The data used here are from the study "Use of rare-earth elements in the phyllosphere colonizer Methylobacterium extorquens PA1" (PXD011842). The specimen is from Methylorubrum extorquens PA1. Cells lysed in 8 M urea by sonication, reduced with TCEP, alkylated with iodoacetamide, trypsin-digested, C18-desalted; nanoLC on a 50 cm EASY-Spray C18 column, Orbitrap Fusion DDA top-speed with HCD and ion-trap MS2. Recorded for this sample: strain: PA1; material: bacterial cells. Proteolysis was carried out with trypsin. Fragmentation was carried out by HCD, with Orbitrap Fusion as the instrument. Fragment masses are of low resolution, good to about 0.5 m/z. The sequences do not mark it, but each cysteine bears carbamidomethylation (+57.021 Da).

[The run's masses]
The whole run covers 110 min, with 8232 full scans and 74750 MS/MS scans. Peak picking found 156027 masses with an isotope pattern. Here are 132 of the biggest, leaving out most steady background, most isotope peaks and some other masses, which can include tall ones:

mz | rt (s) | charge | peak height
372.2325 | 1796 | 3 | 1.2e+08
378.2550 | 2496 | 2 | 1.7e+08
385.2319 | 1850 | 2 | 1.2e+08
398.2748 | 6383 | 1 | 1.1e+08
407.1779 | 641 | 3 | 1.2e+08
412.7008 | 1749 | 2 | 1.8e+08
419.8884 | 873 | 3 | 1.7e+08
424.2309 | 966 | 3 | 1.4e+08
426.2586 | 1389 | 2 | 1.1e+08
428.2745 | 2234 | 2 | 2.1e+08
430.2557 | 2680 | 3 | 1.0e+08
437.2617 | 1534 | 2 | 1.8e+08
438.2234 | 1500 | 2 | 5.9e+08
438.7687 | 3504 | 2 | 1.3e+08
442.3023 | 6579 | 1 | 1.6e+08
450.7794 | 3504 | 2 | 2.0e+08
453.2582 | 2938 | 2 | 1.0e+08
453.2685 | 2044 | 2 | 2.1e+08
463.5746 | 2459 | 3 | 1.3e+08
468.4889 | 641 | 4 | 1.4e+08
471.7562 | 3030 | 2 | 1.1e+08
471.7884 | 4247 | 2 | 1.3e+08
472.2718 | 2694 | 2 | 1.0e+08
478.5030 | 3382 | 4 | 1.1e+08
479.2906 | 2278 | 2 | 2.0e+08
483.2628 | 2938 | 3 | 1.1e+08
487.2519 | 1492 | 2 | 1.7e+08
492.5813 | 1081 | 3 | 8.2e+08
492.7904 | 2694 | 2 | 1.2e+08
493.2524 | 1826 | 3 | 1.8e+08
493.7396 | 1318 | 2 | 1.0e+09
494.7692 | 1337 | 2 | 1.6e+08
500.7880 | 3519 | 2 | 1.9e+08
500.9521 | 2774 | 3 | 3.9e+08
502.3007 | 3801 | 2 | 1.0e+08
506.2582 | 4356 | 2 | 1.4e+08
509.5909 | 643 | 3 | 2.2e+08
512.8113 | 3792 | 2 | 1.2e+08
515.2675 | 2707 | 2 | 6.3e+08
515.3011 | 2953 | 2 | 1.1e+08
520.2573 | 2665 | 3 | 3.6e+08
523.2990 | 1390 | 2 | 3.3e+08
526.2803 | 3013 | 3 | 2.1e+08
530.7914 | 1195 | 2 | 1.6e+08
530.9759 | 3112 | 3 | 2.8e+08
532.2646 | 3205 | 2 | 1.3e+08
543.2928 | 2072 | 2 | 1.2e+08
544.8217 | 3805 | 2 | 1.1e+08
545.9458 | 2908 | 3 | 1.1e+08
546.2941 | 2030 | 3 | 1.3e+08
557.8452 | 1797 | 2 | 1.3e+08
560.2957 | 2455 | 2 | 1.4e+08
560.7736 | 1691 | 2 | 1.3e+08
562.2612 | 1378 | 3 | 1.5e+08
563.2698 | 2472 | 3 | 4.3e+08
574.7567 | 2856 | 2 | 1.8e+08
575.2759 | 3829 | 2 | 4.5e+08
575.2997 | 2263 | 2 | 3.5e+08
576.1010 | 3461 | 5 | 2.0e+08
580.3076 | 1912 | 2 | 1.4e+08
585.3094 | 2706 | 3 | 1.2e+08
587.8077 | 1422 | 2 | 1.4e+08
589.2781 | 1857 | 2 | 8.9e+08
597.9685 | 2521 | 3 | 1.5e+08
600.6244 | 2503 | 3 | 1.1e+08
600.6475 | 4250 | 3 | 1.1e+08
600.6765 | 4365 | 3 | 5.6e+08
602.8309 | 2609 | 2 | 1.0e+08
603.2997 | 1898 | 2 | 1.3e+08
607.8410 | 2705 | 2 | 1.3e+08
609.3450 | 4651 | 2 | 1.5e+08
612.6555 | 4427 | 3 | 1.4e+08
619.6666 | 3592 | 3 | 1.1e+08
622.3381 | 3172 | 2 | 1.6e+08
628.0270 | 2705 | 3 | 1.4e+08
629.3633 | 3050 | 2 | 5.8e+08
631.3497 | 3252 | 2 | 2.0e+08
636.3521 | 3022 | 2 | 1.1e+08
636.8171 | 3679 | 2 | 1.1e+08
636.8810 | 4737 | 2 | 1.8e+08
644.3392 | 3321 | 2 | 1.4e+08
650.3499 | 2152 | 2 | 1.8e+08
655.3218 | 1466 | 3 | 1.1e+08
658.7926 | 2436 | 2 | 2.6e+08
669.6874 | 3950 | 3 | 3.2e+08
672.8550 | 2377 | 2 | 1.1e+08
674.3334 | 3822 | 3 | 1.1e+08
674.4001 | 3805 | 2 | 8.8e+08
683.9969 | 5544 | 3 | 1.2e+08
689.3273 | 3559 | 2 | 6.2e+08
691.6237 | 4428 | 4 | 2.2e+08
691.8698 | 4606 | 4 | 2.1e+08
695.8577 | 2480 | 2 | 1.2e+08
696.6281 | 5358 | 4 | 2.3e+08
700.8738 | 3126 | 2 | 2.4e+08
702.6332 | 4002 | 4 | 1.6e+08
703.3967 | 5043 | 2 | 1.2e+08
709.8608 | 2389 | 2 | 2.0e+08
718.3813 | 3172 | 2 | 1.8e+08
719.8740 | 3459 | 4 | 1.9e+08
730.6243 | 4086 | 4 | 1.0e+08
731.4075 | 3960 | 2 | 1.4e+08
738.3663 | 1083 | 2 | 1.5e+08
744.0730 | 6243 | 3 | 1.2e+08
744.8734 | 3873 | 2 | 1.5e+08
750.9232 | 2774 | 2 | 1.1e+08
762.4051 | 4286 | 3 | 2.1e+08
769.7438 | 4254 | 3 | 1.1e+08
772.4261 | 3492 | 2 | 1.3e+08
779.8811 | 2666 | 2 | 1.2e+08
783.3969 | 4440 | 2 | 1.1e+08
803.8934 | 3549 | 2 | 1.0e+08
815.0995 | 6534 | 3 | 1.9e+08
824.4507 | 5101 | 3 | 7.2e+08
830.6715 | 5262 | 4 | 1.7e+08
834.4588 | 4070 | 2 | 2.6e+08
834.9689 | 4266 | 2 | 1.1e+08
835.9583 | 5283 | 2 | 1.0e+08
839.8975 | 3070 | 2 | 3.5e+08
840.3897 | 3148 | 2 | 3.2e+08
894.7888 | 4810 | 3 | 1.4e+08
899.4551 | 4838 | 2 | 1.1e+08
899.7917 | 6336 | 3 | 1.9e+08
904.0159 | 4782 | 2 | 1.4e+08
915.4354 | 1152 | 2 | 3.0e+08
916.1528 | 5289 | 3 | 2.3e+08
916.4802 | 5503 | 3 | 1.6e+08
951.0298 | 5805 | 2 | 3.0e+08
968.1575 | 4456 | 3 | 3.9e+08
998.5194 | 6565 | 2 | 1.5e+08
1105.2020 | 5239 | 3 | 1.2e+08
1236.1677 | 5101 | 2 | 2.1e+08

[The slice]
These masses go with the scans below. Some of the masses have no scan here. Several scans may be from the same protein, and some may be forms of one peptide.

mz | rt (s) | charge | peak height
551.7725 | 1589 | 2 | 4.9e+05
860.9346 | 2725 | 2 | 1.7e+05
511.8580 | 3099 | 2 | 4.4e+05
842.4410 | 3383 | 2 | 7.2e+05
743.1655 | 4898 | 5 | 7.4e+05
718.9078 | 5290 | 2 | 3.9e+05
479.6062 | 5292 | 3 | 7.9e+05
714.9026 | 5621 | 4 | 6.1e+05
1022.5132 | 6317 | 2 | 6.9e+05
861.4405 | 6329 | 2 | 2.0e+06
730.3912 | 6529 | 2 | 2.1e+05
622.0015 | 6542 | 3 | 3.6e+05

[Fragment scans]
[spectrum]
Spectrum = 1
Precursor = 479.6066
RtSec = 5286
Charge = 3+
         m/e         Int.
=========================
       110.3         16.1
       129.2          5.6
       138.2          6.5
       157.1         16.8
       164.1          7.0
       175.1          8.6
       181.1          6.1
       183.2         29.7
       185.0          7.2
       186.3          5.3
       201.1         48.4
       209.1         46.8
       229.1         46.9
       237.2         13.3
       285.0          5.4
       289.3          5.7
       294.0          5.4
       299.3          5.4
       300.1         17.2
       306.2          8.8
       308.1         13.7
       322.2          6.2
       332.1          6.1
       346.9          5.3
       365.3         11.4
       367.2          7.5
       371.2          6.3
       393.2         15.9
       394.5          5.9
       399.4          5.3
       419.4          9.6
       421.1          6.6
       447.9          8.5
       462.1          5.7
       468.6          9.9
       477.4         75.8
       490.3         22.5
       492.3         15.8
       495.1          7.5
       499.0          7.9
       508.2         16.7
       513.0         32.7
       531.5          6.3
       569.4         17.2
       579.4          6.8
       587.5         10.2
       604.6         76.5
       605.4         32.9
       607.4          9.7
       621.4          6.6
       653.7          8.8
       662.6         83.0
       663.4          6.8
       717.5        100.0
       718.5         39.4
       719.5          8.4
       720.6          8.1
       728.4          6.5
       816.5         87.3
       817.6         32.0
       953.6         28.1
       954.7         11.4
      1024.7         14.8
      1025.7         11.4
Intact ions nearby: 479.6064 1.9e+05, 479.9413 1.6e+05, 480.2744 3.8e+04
What each peak is: 175.1 [y1 +R], 306.2 [y2 +M], 419.4 [y3 +L], 490.3 [y4 +A], 717.5 [y6 +LN], 816.5 [y7 +V], 953.6 [y8 +H], 477.4 [y8++], 1024.7 [y9 +A], 513.0 [y9++], 569.4 [y10++ +L], 662.6 [y12++ +DA], 229.1 [b2 +LD], 300.1 [b3 +A], 621.4 [b6 +LAH], 157.1 [y1-H2O], 289.3 [y2-NH3], 587.5 [y5-NH3], 201.1 [a2], 604.6 [y5 or y11++], 110.3 [imm. H], 718.5 [y6 M+1], 817.6 [y7 M+1], 954.7 [y8 M+1], 1025.7 [y9 M+1]
Best hit: LDALAHVLNALMR, probability 99%

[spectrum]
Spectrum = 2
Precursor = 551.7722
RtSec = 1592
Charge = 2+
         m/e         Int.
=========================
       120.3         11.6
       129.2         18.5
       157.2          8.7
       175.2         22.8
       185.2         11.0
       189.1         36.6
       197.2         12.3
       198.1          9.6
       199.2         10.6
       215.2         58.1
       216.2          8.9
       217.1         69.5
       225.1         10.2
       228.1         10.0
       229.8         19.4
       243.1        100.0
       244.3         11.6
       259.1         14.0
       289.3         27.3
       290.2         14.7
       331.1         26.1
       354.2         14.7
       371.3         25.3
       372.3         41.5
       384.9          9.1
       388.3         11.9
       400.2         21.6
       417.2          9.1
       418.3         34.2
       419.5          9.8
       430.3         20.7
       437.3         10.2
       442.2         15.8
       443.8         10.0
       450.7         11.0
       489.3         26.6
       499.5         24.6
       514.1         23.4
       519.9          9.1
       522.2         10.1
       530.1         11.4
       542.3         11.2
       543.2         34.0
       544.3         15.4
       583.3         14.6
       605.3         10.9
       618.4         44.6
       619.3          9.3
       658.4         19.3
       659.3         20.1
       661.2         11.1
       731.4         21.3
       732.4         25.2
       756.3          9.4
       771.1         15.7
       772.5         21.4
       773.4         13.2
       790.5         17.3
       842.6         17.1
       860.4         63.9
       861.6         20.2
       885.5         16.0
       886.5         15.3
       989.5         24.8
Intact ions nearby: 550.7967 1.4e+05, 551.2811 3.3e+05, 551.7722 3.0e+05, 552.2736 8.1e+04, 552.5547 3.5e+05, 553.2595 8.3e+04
What each peak is: 175.2 [y1 +R], 289.3 [y2 +N], 418.3 [y3 +E], 489.3 [y4 +A], 618.4 [y5 +E], 731.4 [y6 +L], 860.4 [y7 +E], 989.5 [y8 +E], 243.1 [b2 +IE], 372.3 [b3 +E], 157.2 [y1-H2O], 400.2 [y3-H2O], 225.1 [b2-H2O], 354.2 [b3-H2O], 215.2 [a2], 543.2 [precursor-H2O++], 619.3 [y5 M+1], 861.6 [y7 M+1]
Best hit: IEELEAENR, probability 99%

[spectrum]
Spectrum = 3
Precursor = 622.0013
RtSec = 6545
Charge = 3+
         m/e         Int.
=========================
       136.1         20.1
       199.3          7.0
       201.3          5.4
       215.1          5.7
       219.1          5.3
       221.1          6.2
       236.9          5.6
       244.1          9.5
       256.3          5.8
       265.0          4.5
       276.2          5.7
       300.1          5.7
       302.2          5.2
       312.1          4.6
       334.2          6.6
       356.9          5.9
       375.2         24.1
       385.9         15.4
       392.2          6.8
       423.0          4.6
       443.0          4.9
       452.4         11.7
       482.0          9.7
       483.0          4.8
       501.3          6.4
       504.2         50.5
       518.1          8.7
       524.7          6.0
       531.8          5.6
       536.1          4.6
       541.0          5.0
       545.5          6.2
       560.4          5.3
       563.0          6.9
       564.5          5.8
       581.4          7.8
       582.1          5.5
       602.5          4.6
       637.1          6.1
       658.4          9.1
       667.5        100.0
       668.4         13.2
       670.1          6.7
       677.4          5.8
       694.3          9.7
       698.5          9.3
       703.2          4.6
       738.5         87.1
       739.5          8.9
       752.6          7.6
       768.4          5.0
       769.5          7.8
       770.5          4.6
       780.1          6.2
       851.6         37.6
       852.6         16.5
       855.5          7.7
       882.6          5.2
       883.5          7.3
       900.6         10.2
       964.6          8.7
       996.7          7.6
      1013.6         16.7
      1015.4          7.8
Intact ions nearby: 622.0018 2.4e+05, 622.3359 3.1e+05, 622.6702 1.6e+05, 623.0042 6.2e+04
What each peak is: 276.2 [y2 +TR], 375.2 [y3 +V], 504.2 [y4 +E], 667.5 [y5 +Y], 738.5 [y6 +A], 851.6 [y7 +L], 964.6 [y8 +L], 769.5 [b7], 900.6 [b8 +M], 1013.6 [b9 +L], 452.4 [b4-H2O], 581.4 [b5-H2O], 694.3 [b6-H2O], 136.1 [imm. Y], 668.4 [y5 M+1], 739.5 [y6 M+1], 770.5 [b7 M+1], 852.6 [y7 M+1]
Best hit: ELLNEIGMLLAYEVTR, probability 99%

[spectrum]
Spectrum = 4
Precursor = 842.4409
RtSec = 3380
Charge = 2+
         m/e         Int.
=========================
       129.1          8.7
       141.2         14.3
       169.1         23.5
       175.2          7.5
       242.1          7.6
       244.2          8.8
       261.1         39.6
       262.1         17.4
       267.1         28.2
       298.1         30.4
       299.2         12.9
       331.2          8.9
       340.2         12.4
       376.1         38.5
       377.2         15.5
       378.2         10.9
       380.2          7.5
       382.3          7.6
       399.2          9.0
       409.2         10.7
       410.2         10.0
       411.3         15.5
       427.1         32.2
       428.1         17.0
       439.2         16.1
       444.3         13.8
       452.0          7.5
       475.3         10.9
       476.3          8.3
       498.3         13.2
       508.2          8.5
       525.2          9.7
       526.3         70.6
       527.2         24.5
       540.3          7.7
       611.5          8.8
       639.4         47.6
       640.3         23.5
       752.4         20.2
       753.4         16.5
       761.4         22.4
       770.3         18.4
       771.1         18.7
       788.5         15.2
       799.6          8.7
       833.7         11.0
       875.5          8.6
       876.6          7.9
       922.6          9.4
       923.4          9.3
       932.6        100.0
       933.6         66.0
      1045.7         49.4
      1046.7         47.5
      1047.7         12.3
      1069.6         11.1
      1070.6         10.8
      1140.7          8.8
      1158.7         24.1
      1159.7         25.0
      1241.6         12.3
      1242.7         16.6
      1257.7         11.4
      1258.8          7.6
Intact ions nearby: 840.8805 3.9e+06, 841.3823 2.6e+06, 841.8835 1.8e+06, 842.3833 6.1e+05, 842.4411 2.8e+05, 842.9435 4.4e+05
What each peak is: none
Best hit: unidentified

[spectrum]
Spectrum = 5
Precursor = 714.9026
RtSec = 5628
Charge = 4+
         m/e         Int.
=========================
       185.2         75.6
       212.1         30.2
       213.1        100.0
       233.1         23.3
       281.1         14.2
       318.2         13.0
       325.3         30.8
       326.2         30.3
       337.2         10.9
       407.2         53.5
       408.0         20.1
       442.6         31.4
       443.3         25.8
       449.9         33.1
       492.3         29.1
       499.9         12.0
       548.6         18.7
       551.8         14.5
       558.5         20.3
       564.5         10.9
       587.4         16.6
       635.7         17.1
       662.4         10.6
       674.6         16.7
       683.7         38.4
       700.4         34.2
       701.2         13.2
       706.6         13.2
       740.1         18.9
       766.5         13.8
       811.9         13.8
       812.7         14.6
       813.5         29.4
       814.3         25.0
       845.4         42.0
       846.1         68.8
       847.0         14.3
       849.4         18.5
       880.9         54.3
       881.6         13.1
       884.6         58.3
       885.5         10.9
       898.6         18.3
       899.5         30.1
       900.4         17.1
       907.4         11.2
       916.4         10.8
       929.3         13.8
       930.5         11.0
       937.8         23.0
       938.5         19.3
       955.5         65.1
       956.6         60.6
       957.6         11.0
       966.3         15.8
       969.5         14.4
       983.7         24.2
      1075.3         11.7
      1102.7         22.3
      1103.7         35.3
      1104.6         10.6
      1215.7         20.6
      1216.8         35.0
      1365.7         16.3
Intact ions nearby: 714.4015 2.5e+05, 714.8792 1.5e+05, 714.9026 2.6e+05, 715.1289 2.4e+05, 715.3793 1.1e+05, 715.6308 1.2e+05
What each peak is: none
Best hit: unidentified

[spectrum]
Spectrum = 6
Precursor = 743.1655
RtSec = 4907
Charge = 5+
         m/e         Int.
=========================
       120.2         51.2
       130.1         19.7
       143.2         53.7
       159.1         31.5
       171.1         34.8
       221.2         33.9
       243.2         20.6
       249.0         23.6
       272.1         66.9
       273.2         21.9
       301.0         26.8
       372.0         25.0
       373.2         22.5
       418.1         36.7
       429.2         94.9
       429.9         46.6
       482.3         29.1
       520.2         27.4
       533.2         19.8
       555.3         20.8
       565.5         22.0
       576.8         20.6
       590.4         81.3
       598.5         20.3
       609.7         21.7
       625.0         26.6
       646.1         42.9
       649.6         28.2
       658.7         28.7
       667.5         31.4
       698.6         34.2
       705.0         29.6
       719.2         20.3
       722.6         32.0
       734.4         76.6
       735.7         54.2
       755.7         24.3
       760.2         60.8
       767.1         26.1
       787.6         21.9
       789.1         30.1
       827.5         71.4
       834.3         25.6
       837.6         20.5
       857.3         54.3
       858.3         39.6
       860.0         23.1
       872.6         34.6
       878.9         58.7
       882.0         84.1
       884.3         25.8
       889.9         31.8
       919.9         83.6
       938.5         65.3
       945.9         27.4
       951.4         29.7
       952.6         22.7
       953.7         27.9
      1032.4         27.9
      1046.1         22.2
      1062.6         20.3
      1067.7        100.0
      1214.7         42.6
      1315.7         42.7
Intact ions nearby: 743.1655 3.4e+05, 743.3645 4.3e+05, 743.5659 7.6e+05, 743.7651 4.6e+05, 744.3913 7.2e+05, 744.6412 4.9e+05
What each peak is: 533.2 [y5], 760.2 [y8 +GLG], 857.3 [y9 +P], 429.2 [y9++], 953.7 [y18++], 555.3 [b5], 767.1 [b7 +PD], 482.3 [b9++ +VP], 1062.6 [b10 +V], 625.0 [b11++ +W], 827.5 [b23+++], 882.0 [b24+++ +Y], 418.1 [y4 or b4], 590.4 [y17+++ or y6], 159.1 [imm. W]
Best hit: FQAAHPDVPVWTAAIDSHLNDHGYIVPGLGDAGDR, probability 90%

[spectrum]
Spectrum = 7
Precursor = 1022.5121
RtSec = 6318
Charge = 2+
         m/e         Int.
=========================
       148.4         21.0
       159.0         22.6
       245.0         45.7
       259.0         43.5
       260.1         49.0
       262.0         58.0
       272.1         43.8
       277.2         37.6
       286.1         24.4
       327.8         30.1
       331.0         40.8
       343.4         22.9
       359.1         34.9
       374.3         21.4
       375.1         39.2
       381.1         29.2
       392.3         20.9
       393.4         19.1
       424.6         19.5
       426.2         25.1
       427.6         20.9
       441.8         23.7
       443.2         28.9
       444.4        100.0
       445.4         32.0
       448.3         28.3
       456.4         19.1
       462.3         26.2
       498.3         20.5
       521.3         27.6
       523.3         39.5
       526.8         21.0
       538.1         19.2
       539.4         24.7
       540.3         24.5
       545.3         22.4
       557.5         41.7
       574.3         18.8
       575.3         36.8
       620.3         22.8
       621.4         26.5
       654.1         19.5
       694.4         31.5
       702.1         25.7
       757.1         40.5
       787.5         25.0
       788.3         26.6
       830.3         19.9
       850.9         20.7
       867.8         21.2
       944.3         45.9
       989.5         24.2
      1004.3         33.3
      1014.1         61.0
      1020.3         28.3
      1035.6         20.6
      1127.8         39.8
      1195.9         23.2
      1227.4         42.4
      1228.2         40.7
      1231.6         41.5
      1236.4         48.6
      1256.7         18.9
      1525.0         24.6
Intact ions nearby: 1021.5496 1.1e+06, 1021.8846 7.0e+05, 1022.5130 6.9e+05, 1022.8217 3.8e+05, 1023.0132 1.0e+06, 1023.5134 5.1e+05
What each peak is: 277.2 [y2 +EE], 392.3 [y3 +D], 521.3 [y4 +E], 620.3 [y5 +V], 262.0 [b2 +CT], 375.1 [b3 +I], 462.3 [b4 +S], 575.3 [b5 +L], 654.1 [b6-H2O]
Best hit: CTISLPLPTQITVVEDEE, probability 99%

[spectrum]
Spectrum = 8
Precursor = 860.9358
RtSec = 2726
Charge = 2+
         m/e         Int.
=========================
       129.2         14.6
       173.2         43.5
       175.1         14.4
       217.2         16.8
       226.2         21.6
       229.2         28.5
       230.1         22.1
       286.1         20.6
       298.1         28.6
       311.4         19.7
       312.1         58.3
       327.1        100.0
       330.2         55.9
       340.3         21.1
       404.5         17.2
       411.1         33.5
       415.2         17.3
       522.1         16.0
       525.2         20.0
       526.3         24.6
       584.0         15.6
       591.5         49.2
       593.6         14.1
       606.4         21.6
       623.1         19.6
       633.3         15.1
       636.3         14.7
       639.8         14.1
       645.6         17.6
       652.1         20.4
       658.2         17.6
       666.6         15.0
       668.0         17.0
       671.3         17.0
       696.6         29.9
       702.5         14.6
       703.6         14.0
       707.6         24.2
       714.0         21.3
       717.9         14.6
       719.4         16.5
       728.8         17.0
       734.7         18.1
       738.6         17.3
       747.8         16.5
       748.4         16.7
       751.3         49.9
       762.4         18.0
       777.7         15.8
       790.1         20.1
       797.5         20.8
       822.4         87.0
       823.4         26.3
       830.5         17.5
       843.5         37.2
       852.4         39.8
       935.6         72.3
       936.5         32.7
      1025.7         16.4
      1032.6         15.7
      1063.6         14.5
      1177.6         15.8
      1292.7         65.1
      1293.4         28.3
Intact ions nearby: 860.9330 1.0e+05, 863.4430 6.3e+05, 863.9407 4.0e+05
What each peak is: 606.4 [y6], 707.6 [y7 +T], 822.4 [y8 +D], 935.6 [y9 +I], 1063.6 [y10 +Q], 1177.6 [y11 +N], 1292.7 [y12 +D], 696.6 [y13++ +V], 229.2 [b2 +LD], 330.2 [b3 +T], 658.2 [b6 +VDN], 129.2 [y1-H2O], 526.3 [b5-H2O], 852.4 [precursor-H2O++], 823.4 [y8 M+1], 936.5 [y9 M+1]
Best hit: LDTVDNQIDTTTGTVK, probability 99%

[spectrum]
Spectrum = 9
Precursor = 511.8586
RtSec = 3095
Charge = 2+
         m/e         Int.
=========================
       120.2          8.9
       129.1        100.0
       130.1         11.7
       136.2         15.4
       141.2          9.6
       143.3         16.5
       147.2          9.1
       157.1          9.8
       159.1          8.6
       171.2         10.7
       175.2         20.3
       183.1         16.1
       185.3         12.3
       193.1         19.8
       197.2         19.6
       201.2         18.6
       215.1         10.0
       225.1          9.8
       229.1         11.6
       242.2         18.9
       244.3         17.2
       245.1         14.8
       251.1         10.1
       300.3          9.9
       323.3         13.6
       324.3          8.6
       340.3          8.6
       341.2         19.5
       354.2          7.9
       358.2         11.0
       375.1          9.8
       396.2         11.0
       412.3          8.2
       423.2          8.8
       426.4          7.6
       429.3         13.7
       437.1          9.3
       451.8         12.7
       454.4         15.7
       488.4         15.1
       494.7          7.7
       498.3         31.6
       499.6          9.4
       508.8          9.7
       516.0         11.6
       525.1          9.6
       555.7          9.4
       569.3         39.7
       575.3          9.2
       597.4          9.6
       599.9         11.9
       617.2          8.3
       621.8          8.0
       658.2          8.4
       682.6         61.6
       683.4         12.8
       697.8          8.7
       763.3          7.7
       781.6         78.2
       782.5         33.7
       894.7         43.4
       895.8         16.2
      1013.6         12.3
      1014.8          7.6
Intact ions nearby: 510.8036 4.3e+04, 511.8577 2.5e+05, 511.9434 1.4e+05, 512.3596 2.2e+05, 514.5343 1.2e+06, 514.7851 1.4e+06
What each peak is: 175.2 [y1 +R], 498.3 [y4 +PIL], 569.3 [y5 +A], 682.6 [y6 +L], 781.6 [y7 +V], 894.7 [y8 +L], 242.2 [b2 +KL], 341.2 [b3 +V], 454.4 [b4 +L], 157.1 [y1-H2O], 323.3 [b3-H2O], 426.4 [a4], 683.4 [y6 M+1], 782.5 [y7 M+1], 895.8 [y8 M+1]
Best hit: KLVLAPILR, probability 99%

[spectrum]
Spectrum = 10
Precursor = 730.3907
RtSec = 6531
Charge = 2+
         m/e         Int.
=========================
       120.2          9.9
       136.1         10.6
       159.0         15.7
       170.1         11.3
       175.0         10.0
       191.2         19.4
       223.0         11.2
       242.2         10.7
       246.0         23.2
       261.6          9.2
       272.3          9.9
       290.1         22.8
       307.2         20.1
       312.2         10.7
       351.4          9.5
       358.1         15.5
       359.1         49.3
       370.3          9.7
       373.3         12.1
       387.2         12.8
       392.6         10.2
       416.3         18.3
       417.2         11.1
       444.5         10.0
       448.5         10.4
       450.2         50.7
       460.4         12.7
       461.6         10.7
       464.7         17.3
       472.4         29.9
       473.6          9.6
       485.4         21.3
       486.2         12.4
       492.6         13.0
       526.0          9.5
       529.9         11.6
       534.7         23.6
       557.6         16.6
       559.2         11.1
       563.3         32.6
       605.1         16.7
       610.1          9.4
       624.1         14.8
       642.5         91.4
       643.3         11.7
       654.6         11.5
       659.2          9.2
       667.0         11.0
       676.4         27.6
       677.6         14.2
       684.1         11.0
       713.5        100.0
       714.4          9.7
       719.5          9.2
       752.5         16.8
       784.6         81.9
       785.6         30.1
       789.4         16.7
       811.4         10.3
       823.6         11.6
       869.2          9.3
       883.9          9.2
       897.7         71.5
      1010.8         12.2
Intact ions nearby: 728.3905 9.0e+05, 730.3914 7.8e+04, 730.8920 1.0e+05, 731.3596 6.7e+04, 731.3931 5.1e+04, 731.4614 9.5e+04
What each peak is: 175.0 [y1 +R], 246.0 [y2 +A], 359.1 [y3 +I], 416.3 [y4 +G], 642.5 [y6 +PE], 713.5 [y7 +A], 784.6 [y8 +A], 897.7 [y9 +L], 1010.8 [y10 +L], 191.2 [b1 +(carb)-F], 290.1 [b2 +V], 450.2 [b3 +C], 563.3 [b4 +L], 676.4 [b5 +L], 272.3 [b2-H2O], 120.2 [imm. F], 643.3 [y6 M+1], 677.6 [b5 M+1], 714.4 [y7 M+1], 785.6 [y8 M+1]
Best hit: (carb)-FVCLLAAPEGIAR, probability 90%

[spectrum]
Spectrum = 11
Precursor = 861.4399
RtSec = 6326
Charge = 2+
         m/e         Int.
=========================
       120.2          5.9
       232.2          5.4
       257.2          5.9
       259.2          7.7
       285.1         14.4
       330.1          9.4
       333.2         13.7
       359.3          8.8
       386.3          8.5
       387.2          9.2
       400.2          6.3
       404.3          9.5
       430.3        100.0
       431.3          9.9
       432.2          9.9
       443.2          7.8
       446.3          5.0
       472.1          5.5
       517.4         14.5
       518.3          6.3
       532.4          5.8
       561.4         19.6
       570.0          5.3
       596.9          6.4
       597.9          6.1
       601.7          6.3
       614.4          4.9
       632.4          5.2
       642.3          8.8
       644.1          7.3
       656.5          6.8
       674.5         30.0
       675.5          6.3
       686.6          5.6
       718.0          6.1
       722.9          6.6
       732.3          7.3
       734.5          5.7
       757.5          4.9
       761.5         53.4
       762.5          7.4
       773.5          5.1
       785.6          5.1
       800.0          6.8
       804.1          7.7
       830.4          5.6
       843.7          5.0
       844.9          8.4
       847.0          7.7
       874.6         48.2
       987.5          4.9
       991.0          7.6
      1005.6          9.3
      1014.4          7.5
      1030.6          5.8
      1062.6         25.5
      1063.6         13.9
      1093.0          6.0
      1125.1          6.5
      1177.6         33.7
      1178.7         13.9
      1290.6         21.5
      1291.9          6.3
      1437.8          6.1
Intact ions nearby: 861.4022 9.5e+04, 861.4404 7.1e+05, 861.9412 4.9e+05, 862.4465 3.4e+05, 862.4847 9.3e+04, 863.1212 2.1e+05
What each peak is: 333.2 [y3 +SAR], 430.3 [y4 +P], 561.4 [y5 +M], 674.5 [y6 +L], 761.5 [y7 +S], 874.6 [y8 +L], 1005.6 [y9 +M], 1062.6 [y10 +G], 1177.6 [y11 +D], 1290.6 [y12 +L], 1437.8 [y13 +F], 285.1 [b4], 432.2 [b5 +F], 656.5 [y6-H2O], 987.5 [y9-H2O], 642.3 [b7-H2O], 830.4 [b9-H2O], 1030.6 [b11-H2O], 257.2 [a4], 404.3 [a5], 517.4 [a6], 632.4 [a7], 120.2 [imm. F], 431.3 [y4 M+1], 675.5 [y6 M+1], 762.5 [y7 M+1], 1063.6 [y10 M+1], 1178.7 [y11 M+1]
Best hit: AGVGFLDGMLSLMPSAR, probability 99%

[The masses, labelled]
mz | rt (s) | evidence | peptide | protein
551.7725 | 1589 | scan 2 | IEELEAENR | histidine kinase (A0A2N9AQJ6)
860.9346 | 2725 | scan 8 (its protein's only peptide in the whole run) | LDTVDNQIDTTTGTVK | RND efflux transporter, MFP subunit (A0A1P8QU75) (rests on one peptide)
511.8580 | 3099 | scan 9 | KLVLAPILR | upp
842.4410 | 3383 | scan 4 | unknown | -
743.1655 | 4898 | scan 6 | FQAAHPDVPVWTAAIDSHLNDHGYIVPGLGDAGDR | upp
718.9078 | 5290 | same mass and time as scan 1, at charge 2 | LDALAHVLNALMR | histidine kinase (A0A2N9AQJ6)
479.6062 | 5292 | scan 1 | LDALAHVLNALMR | histidine kinase (A0A2N9AQJ6)
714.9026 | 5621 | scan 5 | unknown | -
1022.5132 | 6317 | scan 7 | CTISLPLPTQITVVEDEE | histidine kinase (A0A2N9AQJ6)
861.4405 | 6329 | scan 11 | AGVGFLDGMLSLMPSAR | upp
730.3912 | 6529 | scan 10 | (carb)-FVCLLAAPEGIAR | upp
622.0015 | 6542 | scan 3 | ELLNEIGMLLAYEVTR | upp

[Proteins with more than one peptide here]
- Scans 1, 2 and 7: 3 peptides of histidine kinase (TK0001_3029, A0A2N9AQJ6, Methylorubrum extorquens). These scans cover residues 10-18, 69-81 and 217-234 of its 234 residues.
- Scans 3, 6, 9, 10 and 11: 5 peptides of Uracil phosphoribosyltransferase (upp, A0A1P8QWE4, Methylorubrum extorquens). These scans cover residues 38-53, 78-103 and 164-211 of its 216 residues.